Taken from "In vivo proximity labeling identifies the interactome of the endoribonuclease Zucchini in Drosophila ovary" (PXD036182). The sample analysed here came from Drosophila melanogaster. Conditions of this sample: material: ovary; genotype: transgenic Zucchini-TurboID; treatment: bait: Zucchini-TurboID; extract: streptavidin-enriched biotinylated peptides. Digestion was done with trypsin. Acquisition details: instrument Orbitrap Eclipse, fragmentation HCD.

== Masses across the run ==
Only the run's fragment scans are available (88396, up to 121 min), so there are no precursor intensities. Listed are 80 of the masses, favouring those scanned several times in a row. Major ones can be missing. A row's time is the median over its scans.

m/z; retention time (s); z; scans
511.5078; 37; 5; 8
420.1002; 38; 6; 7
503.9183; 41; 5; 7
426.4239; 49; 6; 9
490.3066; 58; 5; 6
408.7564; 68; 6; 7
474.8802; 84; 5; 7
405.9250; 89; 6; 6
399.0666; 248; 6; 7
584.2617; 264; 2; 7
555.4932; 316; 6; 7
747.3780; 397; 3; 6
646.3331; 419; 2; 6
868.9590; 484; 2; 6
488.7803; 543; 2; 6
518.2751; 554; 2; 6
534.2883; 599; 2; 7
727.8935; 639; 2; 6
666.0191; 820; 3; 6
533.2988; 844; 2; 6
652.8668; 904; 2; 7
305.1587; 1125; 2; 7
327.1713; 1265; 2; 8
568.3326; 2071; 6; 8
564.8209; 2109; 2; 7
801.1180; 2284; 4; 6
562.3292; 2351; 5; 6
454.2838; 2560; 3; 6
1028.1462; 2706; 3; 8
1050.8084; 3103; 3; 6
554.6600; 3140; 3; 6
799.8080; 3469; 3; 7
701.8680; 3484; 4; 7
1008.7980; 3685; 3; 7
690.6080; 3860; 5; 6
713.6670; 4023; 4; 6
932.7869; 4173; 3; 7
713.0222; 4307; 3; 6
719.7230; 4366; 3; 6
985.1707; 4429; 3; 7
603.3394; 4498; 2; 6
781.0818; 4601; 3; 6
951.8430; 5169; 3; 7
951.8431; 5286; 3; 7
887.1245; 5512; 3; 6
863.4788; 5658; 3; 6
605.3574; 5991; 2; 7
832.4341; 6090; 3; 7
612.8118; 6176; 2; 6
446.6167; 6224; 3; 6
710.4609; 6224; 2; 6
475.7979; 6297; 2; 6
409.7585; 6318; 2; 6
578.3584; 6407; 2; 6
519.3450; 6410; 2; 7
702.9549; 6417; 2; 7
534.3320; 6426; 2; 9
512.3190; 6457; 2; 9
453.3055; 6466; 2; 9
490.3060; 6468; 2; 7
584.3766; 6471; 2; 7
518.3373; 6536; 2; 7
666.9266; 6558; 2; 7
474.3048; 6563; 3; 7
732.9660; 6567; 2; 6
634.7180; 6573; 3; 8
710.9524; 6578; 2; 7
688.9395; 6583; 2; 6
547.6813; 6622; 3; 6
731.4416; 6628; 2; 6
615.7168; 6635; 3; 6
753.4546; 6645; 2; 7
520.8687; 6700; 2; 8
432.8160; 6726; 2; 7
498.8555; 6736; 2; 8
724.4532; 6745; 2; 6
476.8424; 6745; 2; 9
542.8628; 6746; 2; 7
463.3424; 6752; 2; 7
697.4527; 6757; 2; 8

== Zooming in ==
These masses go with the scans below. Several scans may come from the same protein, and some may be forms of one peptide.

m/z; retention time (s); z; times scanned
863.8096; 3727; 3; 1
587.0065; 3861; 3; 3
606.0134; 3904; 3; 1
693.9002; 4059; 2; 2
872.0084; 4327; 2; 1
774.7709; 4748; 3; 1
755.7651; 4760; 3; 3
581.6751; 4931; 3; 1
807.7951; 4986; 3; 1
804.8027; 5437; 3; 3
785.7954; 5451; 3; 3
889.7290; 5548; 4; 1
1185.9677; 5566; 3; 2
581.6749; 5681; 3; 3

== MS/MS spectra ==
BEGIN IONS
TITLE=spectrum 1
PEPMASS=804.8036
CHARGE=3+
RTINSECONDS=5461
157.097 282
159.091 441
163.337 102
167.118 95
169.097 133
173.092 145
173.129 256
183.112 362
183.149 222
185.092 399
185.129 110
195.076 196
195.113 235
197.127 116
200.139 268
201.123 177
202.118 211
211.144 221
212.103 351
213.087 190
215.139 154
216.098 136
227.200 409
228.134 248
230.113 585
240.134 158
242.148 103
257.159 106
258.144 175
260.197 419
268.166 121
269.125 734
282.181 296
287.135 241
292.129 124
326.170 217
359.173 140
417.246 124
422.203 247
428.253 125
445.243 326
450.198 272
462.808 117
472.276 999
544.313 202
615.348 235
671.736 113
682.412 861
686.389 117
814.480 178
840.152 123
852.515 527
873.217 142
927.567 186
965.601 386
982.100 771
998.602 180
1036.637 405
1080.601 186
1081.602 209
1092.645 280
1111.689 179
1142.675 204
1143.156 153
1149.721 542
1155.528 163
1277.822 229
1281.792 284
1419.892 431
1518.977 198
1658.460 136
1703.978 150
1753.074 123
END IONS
Proposed sequence: (+57.02)-ATGYPLAYVAAKLALGLPLPDIK, probability 85%
From: Multifunctional protein r (r, P05990)
Fragment assignments: 183.149 = internal-PL-CO; 185.092 = internal-PD-CO; 185.129 = internal-LA; 200.139 = internal-AK; 202.118 = a2; 211.144 = internal-PL; 212.103 = b2-H2O; 213.087 = internal-PD; 230.113 = b2; 242.148 = internal-VAA; 260.197 = y2; 268.166 = internal-GLP; 269.125 = b3-H2O; 282.181 = internal-PLA; 287.135 = b3; 326.170 = internal-LPD; 422.203 = a4; 445.243 = internal-YPLA; 450.198 = b4; 472.276 = y4; 544.313 = internal-PLAYV; 615.348 = internal-PLAYVA; 682.412 = y6; 852.515 = y8; 965.601 = y9; 982.100 = y19++; 1036.637 = y10; 1142.675 = y22++; 1149.721 = y11; 1277.822 = y12; 1419.892 = y14; 1753.074 = y17

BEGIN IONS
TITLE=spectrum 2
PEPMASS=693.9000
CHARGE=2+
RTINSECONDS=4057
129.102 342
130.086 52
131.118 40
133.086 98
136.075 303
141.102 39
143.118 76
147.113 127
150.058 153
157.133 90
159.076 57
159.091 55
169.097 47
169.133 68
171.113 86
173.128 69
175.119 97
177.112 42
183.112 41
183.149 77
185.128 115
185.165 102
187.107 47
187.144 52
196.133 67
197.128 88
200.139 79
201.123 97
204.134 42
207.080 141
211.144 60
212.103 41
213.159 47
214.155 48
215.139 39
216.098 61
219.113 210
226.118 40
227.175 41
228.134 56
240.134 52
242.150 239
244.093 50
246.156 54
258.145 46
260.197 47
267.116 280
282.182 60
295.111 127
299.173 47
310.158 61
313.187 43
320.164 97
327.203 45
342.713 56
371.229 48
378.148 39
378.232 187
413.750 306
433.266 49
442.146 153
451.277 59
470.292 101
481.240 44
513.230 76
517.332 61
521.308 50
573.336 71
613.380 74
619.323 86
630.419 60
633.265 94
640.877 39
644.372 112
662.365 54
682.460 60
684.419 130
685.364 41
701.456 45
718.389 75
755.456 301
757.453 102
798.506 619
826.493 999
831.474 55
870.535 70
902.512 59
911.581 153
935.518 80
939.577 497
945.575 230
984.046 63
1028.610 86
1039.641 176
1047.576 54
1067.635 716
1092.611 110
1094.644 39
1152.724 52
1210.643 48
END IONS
Proposed sequence: RPFVIAAALQLGM, probability 99%
From: Multifunctional protein r (r, P05990)
Fragment assignments: 150.058 = y1; 207.080 = y2; 299.173 = internal-QLG; 313.187 = internal-ALQ; 320.164 = y3; 327.203 = internal-IAAA; 342.713 = b6++; 378.232 = b7++; 413.750 = b8++; 470.292 = b9++; 613.380 = b5; 684.419 = b6; 755.456 = b7; 826.493 = b8; 911.581 = a9; 939.577 = b9; 1039.641 = a10; 1067.635 = b10

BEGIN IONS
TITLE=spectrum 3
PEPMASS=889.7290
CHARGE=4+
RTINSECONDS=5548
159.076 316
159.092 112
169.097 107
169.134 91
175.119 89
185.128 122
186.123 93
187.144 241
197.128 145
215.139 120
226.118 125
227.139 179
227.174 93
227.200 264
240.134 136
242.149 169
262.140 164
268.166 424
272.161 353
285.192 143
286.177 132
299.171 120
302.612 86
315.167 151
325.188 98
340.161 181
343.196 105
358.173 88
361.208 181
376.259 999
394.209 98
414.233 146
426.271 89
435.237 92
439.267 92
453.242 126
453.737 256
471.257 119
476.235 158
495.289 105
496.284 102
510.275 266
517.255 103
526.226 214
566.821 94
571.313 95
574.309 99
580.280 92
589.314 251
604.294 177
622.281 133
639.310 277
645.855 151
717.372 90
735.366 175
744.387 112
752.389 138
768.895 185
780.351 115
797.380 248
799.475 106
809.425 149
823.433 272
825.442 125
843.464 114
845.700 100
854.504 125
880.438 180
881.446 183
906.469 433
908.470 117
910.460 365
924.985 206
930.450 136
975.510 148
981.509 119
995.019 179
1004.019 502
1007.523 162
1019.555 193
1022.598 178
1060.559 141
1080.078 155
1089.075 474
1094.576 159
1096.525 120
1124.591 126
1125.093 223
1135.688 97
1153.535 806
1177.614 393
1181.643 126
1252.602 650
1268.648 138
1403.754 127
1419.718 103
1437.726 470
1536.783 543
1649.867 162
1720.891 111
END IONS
Proposed sequence: SALPQDNALLATLAGLGTGAAIVK(+57.02)VGTDYIQDVDK, probability 90%
From: GEO09659p1 (Dmel\CG13220, Q6NP72)
Fragment assignments: 159.076 = b2; 185.128 = internal-AL; 187.144 = internal-TL-CO; 197.128 = internal-TL-H2O; 215.139 = internal-TL; 226.118 = internal-PQ; 227.174 = internal-LL; 242.149 = internal-IQ; 262.140 = y2; 268.166 = internal-LAT-H2O; 272.161 = b3; 285.192 = internal-VK(+57.02); 286.177 = internal-LAT; 299.171 = internal-NAL; 343.196 = y3-H2O; 361.208 = y3; 476.235 = y4; 526.226 = internal-PQDNA; 574.309 = y15+++; 604.294 = y5; 639.310 = internal-PQDNAL; 717.372 = y6; 768.895 = y13++; 780.351 = b8-NH3; 797.380 = b8; 825.442 = y14++; 880.438 = y7; 881.446 = y7 13C; 910.460 = b9; 924.985 = y17++; 975.510 = y18++; 995.019 = y19-H2O++; 1004.019 = y19++; 1060.559 = y20++; 1080.078 = y21-H2O++; 1089.075 = y21++; 1094.576 = b11; 1096.525 = y9; 1124.591 = y22++; 1125.093 = y22++ 13C; 1153.535 = y10; 1177.614 = b12-H2O; 1252.602 = y11; 1419.718 = y12-H2O; 1437.726 = y12; 1536.783 = y13; 1649.867 = y14; 1720.891 = y15

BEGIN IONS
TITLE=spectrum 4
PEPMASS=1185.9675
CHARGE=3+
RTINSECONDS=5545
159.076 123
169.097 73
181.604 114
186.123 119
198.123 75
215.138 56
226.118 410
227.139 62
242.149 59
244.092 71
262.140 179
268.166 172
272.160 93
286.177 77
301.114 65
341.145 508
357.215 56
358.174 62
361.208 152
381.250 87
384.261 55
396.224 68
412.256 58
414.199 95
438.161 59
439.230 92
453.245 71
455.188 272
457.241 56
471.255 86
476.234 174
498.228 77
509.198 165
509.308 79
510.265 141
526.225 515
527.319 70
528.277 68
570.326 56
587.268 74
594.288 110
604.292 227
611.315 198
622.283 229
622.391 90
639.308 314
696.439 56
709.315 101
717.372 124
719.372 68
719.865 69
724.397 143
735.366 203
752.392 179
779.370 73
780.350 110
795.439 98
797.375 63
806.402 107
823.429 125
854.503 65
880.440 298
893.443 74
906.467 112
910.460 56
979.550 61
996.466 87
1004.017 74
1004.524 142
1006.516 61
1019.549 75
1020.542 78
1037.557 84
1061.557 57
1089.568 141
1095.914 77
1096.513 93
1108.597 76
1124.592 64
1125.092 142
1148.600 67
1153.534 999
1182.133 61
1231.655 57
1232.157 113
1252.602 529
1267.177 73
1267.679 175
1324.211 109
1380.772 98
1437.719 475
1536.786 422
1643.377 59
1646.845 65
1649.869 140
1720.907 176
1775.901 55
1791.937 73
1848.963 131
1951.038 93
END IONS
Same neutral mass as scan 3, in a different charge state and at about the same time. Shared peaks include scan 3's y10, y11, y12, y13, y14, y15, y19++ and y22++.
Proposed sequence: SALPQDNALLATLAGLGTGAAIVK(+57.02)VGTDYIQDVDK, probability 90%
From: GEO09659p1 (Dmel\CG13220, Q6NP72)
Fragment assignments: 159.076 = b2; 198.123 = internal-PQ-CO; 215.138 = internal-TL; 226.118 = internal-PQ; 242.149 = internal-IQ; 244.092 = internal-QD; 262.140 = y2; 268.166 = internal-LAT-H2O; 272.160 = b3; 286.177 = internal-LAT; 301.114 = internal-DNA; 341.145 = internal-PQD; 357.215 = internal-ATLA; 361.208 = y3; 384.261 = internal-VK(+57.02)V; 412.256 = internal-NALL; 414.199 = internal-DNAL; 455.188 = internal-PQDN; 476.234 = y4; 526.225 = internal-PQDNA; 587.268 = y5-NH3; 594.288 = b6-H2O; 604.292 = y5; 639.308 = internal-PQDNAL; 709.315 = b7-NH3; 717.372 = y6; 779.370 = b8-H2O; 780.350 = b8-NH3; 797.375 = b8; 880.440 = y7; 910.460 = b9; 1004.017 = y19++; 1004.524 = y19++ 13C; 1006.516 = b10-NH3; 1096.513 = y9; 1124.592 = y22++; 1125.092 = y22++ 13C; 1153.534 = y10; 1231.655 = y24++; 1232.157 = y24++ 13C; 1252.602 = y11; 1267.177 = y25++; 1267.679 = y25++ 13C; 1437.719 = y12; 1536.786 = y13; 1649.869 = y14; 1720.907 = y15; 1791.937 = y16; 1848.963 = y17

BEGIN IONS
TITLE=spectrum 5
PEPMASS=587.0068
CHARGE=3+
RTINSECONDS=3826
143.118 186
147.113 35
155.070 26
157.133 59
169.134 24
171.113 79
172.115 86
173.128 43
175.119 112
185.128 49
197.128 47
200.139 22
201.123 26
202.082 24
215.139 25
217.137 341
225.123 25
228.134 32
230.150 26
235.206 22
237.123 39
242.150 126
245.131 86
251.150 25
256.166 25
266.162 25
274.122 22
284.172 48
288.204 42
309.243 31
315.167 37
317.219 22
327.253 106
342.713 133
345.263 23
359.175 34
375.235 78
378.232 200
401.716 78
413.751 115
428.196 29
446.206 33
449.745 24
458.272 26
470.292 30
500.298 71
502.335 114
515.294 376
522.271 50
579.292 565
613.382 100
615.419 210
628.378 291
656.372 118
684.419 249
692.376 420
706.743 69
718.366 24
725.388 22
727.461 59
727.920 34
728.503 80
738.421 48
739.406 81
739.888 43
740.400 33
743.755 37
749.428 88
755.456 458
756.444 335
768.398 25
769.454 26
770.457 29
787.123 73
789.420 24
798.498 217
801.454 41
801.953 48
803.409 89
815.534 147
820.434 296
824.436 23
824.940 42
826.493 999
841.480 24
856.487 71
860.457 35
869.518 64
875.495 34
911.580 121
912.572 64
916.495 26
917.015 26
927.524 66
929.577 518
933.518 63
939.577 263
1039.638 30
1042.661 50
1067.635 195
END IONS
Against scan 2, this peptide measures about 372.21 Da heavier. Shared peaks include scan 2's b6++, b7, b7++, b8, b8++, b9, b9++ and b10. Moved by the same mass: scan 2's y1 to 522.271 (y4 here), y2 to 579.292 (y5 here), y3 to 692.376 (y6 here).
Proposed sequence: RPFVIAAALQLGM(+15.99)SLR, probability 99%
From: Multifunctional protein r (r, P05990)
Fragment assignments: 143.118 = internal-LG-CO; 157.133 = internal-IA-CO; 171.113 = internal-LG; 173.128 = internal-SL-CO; 175.119 = y1; 185.128 = internal-IA; 201.123 = internal-SL; 242.150 = internal-LQ; 256.166 = internal-IAA; 288.204 = y2; 342.713 = b6++; 375.235 = y3; 378.232 = b7++; 401.716 = y7-H2O++; 413.751 = b8++; 458.272 = y4-CH4SO; 470.292 = b9++; 500.298 = b4; 515.294 = y5-CH4SO; 522.271 = y4; 579.292 = y5; 613.382 = b5; 628.378 = y6-CH4SO; 684.419 = b6; 692.376 = y6; 727.461 = a7; 755.456 = b7; 798.498 = a8; 801.953 = y15++; 803.409 = y7-NH3; 820.434 = y7; 826.493 = b8; 869.518 = y8-CH4SO; 911.580 = a9; 916.495 = y8-NH3; 933.518 = y8; 939.577 = b9; 1039.638 = a10; 1067.635 = b10
Looks chimeric with: MINSLITLLR/2 at m/z 587.35, with 245.131 = b2; 359.175 = b3; 446.206 = b4; 502.335 = y4; 615.419 = y5; 728.503 = y6; 815.534 = y7; 929.577 = y8; 1042.661 = y9

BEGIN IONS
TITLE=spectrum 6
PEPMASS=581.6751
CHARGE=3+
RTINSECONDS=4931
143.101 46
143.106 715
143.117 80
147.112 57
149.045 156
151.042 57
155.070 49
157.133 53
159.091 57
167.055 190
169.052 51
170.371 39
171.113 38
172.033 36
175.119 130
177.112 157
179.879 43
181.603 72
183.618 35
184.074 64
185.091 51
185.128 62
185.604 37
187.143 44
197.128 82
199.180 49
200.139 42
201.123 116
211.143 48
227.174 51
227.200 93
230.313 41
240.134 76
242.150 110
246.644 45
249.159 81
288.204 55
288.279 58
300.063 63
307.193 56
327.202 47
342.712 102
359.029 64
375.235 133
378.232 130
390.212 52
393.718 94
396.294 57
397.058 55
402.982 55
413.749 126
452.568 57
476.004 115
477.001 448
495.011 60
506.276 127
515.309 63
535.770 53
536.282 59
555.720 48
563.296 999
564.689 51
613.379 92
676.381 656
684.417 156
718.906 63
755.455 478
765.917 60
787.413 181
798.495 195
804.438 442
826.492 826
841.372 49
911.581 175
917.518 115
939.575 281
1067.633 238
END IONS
Relative to scan 5, this peptide measures about 16.00 Da lighter. The peaks in common include that scan's b7++, b8, b8++, b9, b10, y1, y2 and y3. Shifted by that mass: that scan's y4 to 506.276, y5 to 563.296, y6 to 676.381, y7 to 804.438, y8 to 917.518.
Proposed sequence: RPFVIAAALQLGMSLR, probability 99%
From: Multifunctional protein r (r, P05990)
Fragment assignments: 143.117 = internal-LG-CO; 157.133 = internal-IA-CO; 171.113 = internal-LG; 175.119 = y1; 185.128 = internal-IA; 201.123 = internal-SL; 242.150 = internal-LQ; 288.204 = y2; 307.193 = b5++; 327.202 = internal-IAAA; 342.712 = b6++; 375.235 = y3; 378.232 = b7++; 393.718 = y7-H2O++; 413.749 = b8++; 506.276 = y4; 563.296 = y5; 613.379 = b5; 676.381 = y6; 684.417 = b6; 755.455 = b7; 787.413 = y7-NH3; 798.495 = a8; 804.438 = y7; 826.492 = b8; 911.581 = a9; 917.518 = y8; 939.575 = b9; 1067.633 = b10

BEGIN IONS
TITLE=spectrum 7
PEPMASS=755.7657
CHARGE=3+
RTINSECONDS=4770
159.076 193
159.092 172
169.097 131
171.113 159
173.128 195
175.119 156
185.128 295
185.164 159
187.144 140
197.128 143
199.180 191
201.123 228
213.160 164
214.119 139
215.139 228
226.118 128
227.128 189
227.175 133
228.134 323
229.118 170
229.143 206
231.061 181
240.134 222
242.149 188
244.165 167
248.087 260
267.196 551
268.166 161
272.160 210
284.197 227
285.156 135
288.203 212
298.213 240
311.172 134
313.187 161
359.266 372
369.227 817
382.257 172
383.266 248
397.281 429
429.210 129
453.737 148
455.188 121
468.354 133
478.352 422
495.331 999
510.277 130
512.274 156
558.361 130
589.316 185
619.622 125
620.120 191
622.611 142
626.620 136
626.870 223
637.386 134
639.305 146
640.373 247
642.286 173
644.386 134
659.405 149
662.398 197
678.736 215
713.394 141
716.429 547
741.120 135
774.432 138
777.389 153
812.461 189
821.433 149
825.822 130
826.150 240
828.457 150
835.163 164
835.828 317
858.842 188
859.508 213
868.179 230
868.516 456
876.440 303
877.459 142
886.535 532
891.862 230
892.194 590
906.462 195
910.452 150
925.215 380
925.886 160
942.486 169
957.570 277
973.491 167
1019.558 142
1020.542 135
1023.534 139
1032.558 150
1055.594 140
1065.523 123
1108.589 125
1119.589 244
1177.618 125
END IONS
Compared with scan 4, this peptide measures about 1290.61 Da lighter. The peaks in common include that scan's b2, b3 and b9. Shifted by that mass: that scan's y14 to 359.266 (y3 here), y17 to 558.361 (y6 here).
Proposed sequence: SALPQDNALLATLAGLGTGAAIVK, probability 90%
From: GEO09659p1 (Dmel\CG13220, Q6NP72)
Fragment assignments: 159.076 = b2; 244.165 = a3; 272.160 = b3; 359.266 = y3; 558.361 = y6; 659.405 = y7; 716.429 = y8; 868.516 = y10-H2O; 886.535 = y10; 910.452 = b9; 957.570 = y11; 1023.534 = b10; 1177.618 = b12-H2O

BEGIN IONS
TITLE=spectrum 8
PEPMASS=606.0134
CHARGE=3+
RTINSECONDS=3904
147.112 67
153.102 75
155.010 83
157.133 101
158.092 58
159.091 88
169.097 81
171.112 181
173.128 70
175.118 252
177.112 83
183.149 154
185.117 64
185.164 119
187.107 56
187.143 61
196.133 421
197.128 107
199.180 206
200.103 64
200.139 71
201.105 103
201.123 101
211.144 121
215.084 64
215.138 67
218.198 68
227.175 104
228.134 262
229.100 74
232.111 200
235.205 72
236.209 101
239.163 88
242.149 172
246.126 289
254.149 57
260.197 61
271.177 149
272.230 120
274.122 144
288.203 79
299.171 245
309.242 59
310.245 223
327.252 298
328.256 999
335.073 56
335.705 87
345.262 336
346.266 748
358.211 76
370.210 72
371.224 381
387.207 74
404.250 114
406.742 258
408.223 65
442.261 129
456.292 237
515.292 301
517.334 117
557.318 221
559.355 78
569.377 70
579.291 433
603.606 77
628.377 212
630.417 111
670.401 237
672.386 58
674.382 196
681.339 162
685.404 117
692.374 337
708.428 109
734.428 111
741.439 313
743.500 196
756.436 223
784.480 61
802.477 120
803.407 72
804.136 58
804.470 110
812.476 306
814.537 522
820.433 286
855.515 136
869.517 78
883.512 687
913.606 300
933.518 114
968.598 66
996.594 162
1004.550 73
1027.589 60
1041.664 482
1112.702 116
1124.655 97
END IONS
Proposed sequence: (+57.02)-RPFVIAAALQLGM(+15.99)SLR, probability 50%
From: Multifunctional protein r (r, P05990), if the peptide is right
Fragment assignments: 158.092 = y1-NH3; 175.118 = y1; 271.177 = y2-NH3; 288.203 = y2; 299.171 = internal-QLG; 335.705 = b5++; 358.211 = y3-NH3; 371.224 = b6++; 406.742 = b7++; 442.261 = b8++; 515.292 = y5-CH4SO; 557.318 = b4; 579.291 = y5; 628.377 = y6-CH4SO; 670.401 = b5; 692.374 = y6; 741.439 = b6; 756.436 = y7-CH4SO; 784.480 = a7; 803.407 = y7-NH3; 812.476 = b7; 820.433 = y7; 855.515 = a8; 869.517 = y8-CH4SO; 883.512 = b8; 933.518 = y8; 968.598 = a9; 996.594 = b9; 1004.550 = y9; 1124.655 = b10

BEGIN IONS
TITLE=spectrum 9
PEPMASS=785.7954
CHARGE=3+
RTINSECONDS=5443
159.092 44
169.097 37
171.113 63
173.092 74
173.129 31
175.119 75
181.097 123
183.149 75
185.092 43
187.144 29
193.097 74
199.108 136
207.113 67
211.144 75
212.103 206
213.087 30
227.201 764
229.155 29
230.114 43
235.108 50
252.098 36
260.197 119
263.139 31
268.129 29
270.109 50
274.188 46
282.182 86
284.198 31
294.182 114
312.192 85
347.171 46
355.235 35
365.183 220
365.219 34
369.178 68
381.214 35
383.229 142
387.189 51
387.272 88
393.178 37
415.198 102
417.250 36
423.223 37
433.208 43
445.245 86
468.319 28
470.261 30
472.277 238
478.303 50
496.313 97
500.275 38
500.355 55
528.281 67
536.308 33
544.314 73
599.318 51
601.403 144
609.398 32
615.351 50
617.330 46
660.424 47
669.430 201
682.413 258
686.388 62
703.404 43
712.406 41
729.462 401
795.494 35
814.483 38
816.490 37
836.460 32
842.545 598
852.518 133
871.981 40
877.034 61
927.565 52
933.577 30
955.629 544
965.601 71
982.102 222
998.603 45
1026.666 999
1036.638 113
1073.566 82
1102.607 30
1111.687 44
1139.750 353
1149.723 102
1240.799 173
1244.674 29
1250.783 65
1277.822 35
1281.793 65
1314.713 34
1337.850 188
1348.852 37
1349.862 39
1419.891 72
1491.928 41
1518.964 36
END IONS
Relative to scan 1, this peptide measures about 57.02 Da lighter. Shared peaks include scan 1's y6, y8, y9, y10, y11, y12, y14 and y19++. Shifted by that mass: scan 1's b2 to 173.092, b3 to 230.114, b4 to 393.178.
Proposed sequence: ATGYPLAYVAAKLALGLPLPDIK, probability 99%
From: Multifunctional protein r (r, P05990)
Fragment assignments: 173.092 = b2; 212.103 = b3-H2O; 230.114 = b3; 260.197 = y2; 365.183 = a4; 393.178 = b4; 472.277 = y4; 682.413 = y6; 795.494 = y7; 852.518 = y8; 877.034 = y17++; 933.577 = y18++; 965.601 = y9; 982.102 = y19++; 1036.638 = y10; 1149.723 = y11; 1277.822 = y12; 1348.852 = y13; 1349.862 = y13 13C; 1419.891 = y14; 1518.964 = y15
Looks chimeric with: FSPTIALLQTLLVR/2 at m/z 786.48, with 175.119 = y1; 235.108 = b2; 274.188 = y2; 387.272 = y3; 433.208 = b4; 500.355 = y4; 601.403 = y5; 617.330 = b6; 729.462 = y6; 842.545 = y7; 955.629 = y8; 1026.666 = y9; 1139.750 = y10; 1240.799 = y11; 1337.850 = y12

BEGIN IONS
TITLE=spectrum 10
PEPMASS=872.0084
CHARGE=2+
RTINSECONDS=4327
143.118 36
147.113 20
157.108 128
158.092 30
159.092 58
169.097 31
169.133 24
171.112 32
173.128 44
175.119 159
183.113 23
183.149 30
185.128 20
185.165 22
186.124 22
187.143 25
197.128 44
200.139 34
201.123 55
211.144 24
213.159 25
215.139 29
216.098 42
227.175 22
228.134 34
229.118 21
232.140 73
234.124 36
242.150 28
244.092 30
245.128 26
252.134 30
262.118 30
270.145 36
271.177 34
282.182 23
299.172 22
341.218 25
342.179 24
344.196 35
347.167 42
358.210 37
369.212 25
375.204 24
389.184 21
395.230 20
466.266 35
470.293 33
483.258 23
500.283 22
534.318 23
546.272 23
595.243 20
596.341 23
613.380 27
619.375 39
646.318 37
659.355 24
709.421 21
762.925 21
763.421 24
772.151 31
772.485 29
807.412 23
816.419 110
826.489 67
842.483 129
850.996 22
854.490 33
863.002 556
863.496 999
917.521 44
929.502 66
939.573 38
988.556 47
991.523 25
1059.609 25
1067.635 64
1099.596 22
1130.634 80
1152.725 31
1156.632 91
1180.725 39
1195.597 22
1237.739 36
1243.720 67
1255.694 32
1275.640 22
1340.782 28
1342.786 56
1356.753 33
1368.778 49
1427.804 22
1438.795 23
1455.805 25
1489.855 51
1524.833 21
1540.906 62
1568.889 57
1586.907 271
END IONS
Same neutral mass as scan 6, at another charge, but 10 min earlier. Recurring here: scan 6's b5, b8, b9, b10, y1 and y8.
Proposed sequence: RPFVIAAALQLGMSLR, probability 99%
From: Multifunctional protein r (r, P05990)
Fragment assignments: 143.118 = internal-LG-CO; 157.108 = y1-H2O; 158.092 = y1-NH3; 171.112 = internal-LG; 173.128 = internal-SL-CO; 175.119 = y1; 183.113 = internal-SL-H2O; 185.128 = internal-IA; 185.165 = internal-VI-CO; 201.123 = internal-SL; 213.159 = internal-VI; 242.150 = internal-LQ; 245.128 = internal-PF; 271.177 = y2-NH3; 299.172 = internal-QLG; 344.196 = internal-PFV; 358.210 = y3-NH3; 389.184 = internal-LGMS; 470.293 = b9++; 534.318 = b10++; 546.272 = y5-NH3; 613.380 = b5; 619.375 = b12++; 659.355 = y6-NH3; 826.489 = b8; 863.002 = precursor-H2O++; 863.496 = precursor-NH3++; 917.521 = y8; 939.573 = b9; 988.556 = y9; 1059.609 = y10; 1067.635 = b10; 1130.634 = y11; 1152.725 = a11; 1180.725 = b11; 1237.739 = b12; 1243.720 = y12; 1340.782 = a13; 1342.786 = y13; 1368.778 = b13; 1438.795 = b14-NH3; 1455.805 = b14; 1489.855 = y14; 1540.906 = a15; 1568.889 = b15; 1586.907 = y15

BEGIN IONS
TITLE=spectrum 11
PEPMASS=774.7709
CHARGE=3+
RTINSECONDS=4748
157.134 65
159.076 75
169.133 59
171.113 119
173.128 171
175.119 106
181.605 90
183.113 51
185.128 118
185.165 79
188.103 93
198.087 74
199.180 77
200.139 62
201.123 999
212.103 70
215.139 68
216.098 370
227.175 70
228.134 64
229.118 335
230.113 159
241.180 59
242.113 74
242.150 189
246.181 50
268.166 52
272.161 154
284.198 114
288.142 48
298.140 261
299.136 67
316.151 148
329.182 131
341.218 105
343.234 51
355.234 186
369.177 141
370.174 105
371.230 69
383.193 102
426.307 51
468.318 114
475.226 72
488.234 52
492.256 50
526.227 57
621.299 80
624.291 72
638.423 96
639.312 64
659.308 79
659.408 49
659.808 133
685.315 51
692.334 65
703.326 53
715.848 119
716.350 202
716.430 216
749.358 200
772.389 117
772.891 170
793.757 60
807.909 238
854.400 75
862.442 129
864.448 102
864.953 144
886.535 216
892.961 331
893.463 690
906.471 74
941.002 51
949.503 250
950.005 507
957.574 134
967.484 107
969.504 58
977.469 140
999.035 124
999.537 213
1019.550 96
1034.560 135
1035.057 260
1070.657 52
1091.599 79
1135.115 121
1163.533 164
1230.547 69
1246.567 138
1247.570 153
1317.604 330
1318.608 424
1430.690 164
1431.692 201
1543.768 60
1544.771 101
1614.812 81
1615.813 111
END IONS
Proposed sequence: (+57.02)-SALPQDNALLATLAGLGTGAAIVK, probability 40%
From: GEO09659p1 (Dmel\CG13220, Q6NP72), if the peptide is right
Fragment assignments: 188.103 = a2; 198.087 = b2-H2O; 216.098 = b2; 246.181 = y2; 329.182 = b3; 659.408 = y7; 716.430 = y8; 854.400 = b8; 886.535 = y10; 957.574 = y11; 967.484 = b9; 1070.657 = y12

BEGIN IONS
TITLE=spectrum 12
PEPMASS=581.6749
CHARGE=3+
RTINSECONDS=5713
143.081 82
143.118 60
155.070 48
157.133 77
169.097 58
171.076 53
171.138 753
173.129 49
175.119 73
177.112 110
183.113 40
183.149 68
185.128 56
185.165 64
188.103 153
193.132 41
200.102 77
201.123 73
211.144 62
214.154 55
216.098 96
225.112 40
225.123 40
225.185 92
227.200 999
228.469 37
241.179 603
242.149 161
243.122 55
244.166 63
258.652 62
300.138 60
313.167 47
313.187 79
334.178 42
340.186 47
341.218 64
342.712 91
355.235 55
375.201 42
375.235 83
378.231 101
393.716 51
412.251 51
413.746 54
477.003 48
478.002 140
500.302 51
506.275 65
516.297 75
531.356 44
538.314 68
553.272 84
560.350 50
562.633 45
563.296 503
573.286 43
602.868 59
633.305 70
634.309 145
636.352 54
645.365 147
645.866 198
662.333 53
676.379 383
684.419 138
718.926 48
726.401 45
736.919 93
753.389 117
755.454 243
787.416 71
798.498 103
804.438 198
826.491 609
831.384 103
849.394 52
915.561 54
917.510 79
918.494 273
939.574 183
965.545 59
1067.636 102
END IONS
Same precursor as scan 6, but 13 min later. Recurring here: that scan's b9, b10, y1, y3, y4, y5, y6 and y7.
Proposed sequence: RPFVIAAALQLGMSLR, probability 99%
From: Multifunctional protein r (r, P05990)
Fragment assignments: 175.119 = y1; 313.187 = internal-ALQ; 342.712 = b6++; 355.235 = internal-LQL; 375.235 = y3; 378.231 = b7++; 393.716 = y7-H2O++; 412.251 = internal-LQLG; 413.746 = b8++; 500.302 = b4; 506.275 = y4; 563.296 = y5; 676.379 = y6; 684.419 = b6; 736.919 = y14-NH3++; 755.454 = b7; 787.416 = y7-NH3; 798.498 = a8; 804.438 = y7; 826.491 = b8; 939.574 = b9; 1067.636 = b10

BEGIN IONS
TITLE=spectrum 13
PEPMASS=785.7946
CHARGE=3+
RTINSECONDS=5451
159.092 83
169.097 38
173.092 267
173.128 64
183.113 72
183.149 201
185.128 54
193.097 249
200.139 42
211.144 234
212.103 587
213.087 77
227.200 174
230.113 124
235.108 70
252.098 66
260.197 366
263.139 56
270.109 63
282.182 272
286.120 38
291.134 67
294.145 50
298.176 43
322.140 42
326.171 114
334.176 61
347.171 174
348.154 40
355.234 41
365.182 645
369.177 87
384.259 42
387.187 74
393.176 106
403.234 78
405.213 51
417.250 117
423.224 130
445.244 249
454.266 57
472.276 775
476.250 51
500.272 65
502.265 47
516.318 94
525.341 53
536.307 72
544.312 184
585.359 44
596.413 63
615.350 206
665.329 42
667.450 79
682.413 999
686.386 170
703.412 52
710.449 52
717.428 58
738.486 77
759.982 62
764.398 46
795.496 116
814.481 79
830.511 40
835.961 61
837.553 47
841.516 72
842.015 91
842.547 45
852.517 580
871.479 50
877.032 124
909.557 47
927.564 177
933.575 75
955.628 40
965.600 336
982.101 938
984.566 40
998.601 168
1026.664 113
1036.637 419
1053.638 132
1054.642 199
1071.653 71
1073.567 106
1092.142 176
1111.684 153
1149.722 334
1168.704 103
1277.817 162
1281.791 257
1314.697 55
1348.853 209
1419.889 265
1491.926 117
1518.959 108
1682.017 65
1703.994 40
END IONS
Same precursor as scan 9 and at about the same time. Recurring here: that scan's y11, y12, y13, y14, y15, y17++, y18++ and y19++.
Proposed sequence: ATGYPLAYVAAKLALGLPLPDIK, probability 99%
From: Multifunctional protein r (r, P05990)
Fragment assignments: 173.092 = b2; 183.149 = internal-PL-CO; 185.128 = internal-LA; 200.139 = internal-AK; 211.144 = internal-PL; 212.103 = b3-H2O; 213.087 = internal-PD; 230.113 = b3; 235.108 = internal-AY; 260.197 = y2; 263.139 = internal-YV; 282.182 = internal-PLA; 322.140 = internal-TGY; 326.171 = internal-LPD; 334.176 = internal-AYV; 355.234 = internal-LALG; 365.182 = a4; 384.259 = internal-AAKL; 393.176 = b4; 405.213 = internal-AYVA; 423.224 = internal-PLPD; 445.244 = internal-YPLA; 454.266 = y4-H2O; 472.276 = y4; 536.307 = internal-PLPDI; 544.312 = internal-PLAYV; 585.359 = y5; 615.350 = internal-PLAYVA; 682.413 = y6; 710.449 = y14++; 759.982 = y15++; 795.496 = y7; 841.516 = y16++; 842.015 = y16++ 13C; 852.517 = y8; 877.032 = y17++; 933.575 = y18++; 965.600 = y9; 982.101 = y19++; 1036.637 = y10; 1092.142 = y21++; 1149.722 = y11; 1277.817 = y12; 1348.853 = y13; 1419.889 = y14; 1518.959 = y15; 1682.017 = y16

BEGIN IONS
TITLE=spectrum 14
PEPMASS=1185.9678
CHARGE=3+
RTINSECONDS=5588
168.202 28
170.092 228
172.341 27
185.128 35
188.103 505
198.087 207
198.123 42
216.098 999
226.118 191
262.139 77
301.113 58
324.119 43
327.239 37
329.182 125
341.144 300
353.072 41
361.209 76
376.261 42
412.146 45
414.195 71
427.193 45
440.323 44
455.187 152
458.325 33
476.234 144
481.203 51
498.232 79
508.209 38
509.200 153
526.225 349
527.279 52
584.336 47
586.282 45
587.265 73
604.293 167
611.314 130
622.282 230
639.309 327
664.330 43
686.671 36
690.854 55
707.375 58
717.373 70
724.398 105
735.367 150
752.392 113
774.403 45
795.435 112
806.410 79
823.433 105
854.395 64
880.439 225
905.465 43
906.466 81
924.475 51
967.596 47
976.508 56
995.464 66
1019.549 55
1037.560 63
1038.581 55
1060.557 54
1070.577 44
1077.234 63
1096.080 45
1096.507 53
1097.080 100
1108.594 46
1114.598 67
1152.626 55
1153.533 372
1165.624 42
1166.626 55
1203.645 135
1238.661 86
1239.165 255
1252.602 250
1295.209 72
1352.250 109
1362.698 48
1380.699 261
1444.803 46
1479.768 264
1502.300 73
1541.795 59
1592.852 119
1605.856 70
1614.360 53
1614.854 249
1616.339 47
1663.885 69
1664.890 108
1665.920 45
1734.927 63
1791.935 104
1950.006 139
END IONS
The same precursor as scan 4. A modification may sit on another residue here, which would move the fragments between the two sites. The peaks in common include that scan's y3, y4, y5, y6, y7, y9, y10 and y11.
Proposed sequence: (+57.02)-SALPQDNALLATLAGLGTGAAIVKVGTDYIQDVDK, probability 70%
From: GEO09659p1 (Dmel\CG13220, Q6NP72), if the peptide is right
Fragment assignments: 185.128 = internal-AL; 188.103 = a2; 198.087 = b2-H2O; 198.123 = internal-PQ-CO; 216.098 = b2; 226.118 = internal-PQ; 262.139 = y2; 301.113 = internal-DNA; 327.239 = internal-VKV; 329.182 = b3; 341.144 = internal-PQD; 361.209 = y3; 414.195 = internal-DNAL; 440.323 = internal-IVKV; 455.187 = internal-PQDN; 476.234 = y4; 498.232 = y8++; 526.225 = internal-PQDNA; 586.282 = y5-H2O; 587.265 = y5-NH3; 604.293 = y5; 639.309 = internal-PQDNAL; 690.854 = y12++; 717.373 = y6; 823.433 = y15-H2O++; 854.395 = b8; 880.439 = y7; 995.464 = y8; 1060.557 = y21++; 1096.080 = y22++; 1096.507 = y9; 1152.626 = y23++; 1153.533 = y10; 1238.661 = y25++; 1252.602 = y11; 1295.209 = y26++; 1362.698 = y12-H2O; 1380.699 = y12; 1479.768 = y13; 1592.852 = y14; 1605.856 = y32-NH3++; 1614.360 = y32++; 1663.885 = b17; 1664.890 = b17 13C; 1734.927 = y16; 1791.935 = y17; 1950.006 = y19

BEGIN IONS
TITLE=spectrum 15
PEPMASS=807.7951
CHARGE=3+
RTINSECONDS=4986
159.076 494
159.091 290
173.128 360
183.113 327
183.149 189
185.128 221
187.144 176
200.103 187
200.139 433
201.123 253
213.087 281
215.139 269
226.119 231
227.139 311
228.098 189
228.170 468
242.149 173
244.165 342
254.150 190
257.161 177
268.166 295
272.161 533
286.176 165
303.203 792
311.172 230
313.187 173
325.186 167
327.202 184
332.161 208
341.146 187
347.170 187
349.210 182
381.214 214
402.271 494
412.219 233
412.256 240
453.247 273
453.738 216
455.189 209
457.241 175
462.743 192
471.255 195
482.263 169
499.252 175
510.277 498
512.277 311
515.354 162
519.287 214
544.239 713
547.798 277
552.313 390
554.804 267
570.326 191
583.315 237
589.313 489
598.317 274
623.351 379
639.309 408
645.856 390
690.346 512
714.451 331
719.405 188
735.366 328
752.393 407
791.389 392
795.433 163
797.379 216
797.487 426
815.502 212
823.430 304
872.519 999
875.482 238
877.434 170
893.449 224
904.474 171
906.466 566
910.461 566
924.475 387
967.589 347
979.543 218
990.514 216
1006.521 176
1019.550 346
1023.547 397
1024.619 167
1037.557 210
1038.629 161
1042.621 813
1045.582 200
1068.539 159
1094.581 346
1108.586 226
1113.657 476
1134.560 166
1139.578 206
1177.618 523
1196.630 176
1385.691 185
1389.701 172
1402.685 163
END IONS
Against scan 7, this peptide measures about 156.09 Da heavier. Shared peaks include that scan's b2, b3, b9 and b10. Moved by the same mass: scan 7's y3 to 515.354 (y5 here), y6 to 714.451 (y8 here), y7 to 815.502 (y9 here), y8 to 872.519 (y10 here), y10 to 1042.621 (y12 here).
Proposed sequence: SALPQDNALLATLAGLGTGAAIVKVG, probability 99%
From: GEO09659p1 (Dmel\CG13220, Q6NP72)
Fragment assignments: 159.076 = b2; 200.103 = internal-GAA; 242.149 = internal-LAG; 244.165 = a3; 254.150 = b3-H2O; 272.161 = b3; 286.176 = y3-NH3; 303.203 = y3; 313.187 = internal-GAAI; 341.146 = internal-PQD; 402.271 = y4; 412.256 = internal-NALL; 455.189 = internal-PQDN; 515.354 = y5; 639.309 = internal-PQDNAL; 714.451 = y8; 797.379 = b8; 797.487 = y9-H2O; 815.502 = y9; 872.519 = y10; 910.461 = b9; 967.589 = y11-H2O; 1006.521 = b10-NH3; 1023.547 = b10; 1024.619 = y12-H2O; 1042.621 = y12; 1094.581 = b11; 1113.657 = y13; 1177.618 = b12-H2O

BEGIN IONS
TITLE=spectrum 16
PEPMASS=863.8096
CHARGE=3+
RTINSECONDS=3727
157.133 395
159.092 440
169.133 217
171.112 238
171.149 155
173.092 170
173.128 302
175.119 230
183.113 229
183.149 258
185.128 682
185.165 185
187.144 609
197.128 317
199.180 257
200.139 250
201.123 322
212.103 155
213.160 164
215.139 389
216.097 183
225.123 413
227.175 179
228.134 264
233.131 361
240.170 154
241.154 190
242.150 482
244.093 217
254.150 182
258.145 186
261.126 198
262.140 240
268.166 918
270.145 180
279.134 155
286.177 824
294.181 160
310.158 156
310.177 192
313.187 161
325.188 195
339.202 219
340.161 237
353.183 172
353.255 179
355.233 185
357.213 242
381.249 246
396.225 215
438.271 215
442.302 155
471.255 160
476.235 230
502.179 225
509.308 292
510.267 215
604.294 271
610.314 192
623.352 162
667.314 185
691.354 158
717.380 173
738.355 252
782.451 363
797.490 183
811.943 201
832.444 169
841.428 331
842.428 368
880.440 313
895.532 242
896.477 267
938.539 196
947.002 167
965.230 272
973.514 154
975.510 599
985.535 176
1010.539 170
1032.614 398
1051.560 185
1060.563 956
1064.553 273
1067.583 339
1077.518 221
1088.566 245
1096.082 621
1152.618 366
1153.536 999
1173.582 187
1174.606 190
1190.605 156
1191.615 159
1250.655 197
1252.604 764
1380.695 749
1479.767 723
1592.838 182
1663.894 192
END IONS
Relative to scan 4, this peptide measures about 966.47 Da lighter. Recurring here: that scan's y2, y4, y5, y6, y7, y10 and y11.
Proposed sequence: LATLAGLGTGAAIVKVGTDYIQDVDK, probability 99%
From: GEO09659p1 (Dmel\CG13220, Q6NP72)
Fragment assignments: 157.133 = a2; 185.128 = b2; 216.097 = internal-GTG; 228.134 = internal-GLG; 242.150 = internal-LAG; 258.145 = internal-VGT; 262.140 = y2; 268.166 = b3-H2O; 286.177 = b3; 313.187 = internal-GAAI; 355.233 = internal-LAGL; 357.213 = internal-ATLA; 381.249 = b4-H2O; 476.235 = y4; 509.308 = b6-H2O; 604.294 = y5; 717.380 = y6; 832.444 = y15++; 880.440 = y7; 896.477 = y17++; 947.002 = y18++; 975.510 = y19++; 1051.560 = y21-H2O++; 1060.563 = y21++; 1096.082 = y22++; 1152.618 = y23++; 1153.536 = y10; 1252.604 = y11; 1380.695 = y12; 1479.767 = y13; 1592.838 = y14; 1663.894 = y15

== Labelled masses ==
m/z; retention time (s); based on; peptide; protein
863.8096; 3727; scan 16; LATLAGLGTGAAIVKVGTDYIQDVDK; GEO09659p1 (Q6NP72)
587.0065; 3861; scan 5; RPFVIAAALQLGM(+15.99)SLR; r
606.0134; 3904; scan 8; (+57.02)-RPFVIAAALQLGM(+15.99)SLR (only a guess); r, if the peptide is right
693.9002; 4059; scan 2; RPFVIAAALQLGM; r
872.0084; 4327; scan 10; RPFVIAAALQLGMSLR; r
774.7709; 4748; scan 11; (+57.02)-SALPQDNALLATLAGLGTGAAIVK (only a guess); GEO09659p1 (Q6NP72), if the peptide is right
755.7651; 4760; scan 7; SALPQDNALLATLAGLGTGAAIVK; GEO09659p1 (Q6NP72)
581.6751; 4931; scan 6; RPFVIAAALQLGMSLR; r
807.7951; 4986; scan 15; SALPQDNALLATLAGLGTGAAIVKVG; GEO09659p1 (Q6NP72)
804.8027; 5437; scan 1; (+57.02)-ATGYPLAYVAAKLALGLPLPDIK; r
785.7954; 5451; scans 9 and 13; ATGYPLAYVAAKLALGLPLPDIK; r
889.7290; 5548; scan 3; SALPQDNALLATLAGLGTGAAIVK(+57.02)VGTDYIQDVDK; GEO09659p1 (Q6NP72)
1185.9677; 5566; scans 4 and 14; SALPQDNALLATLAGLGTGAAIVK(+57.02)VGTDYIQDVDK; GEO09659p1 (Q6NP72)
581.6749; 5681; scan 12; RPFVIAAALQLGMSLR; r

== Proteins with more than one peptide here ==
- Scans 1, 2, 5, 6, 9, 10, 12 and 13: 3 peptides of Multifunctional protein r (r, P05990). These scans cover residues 707-729 and 824-839 of its 2224 residues. Scan 8 may belong here too.
- Scans 3, 4, 7, 15 and 16: 4 peptides of GEO09659p1 (Dmel\CG13220, Q6NP72). These scans cover residues 115-149 of its 153 residues. Scans 11 and 14 may belong here too.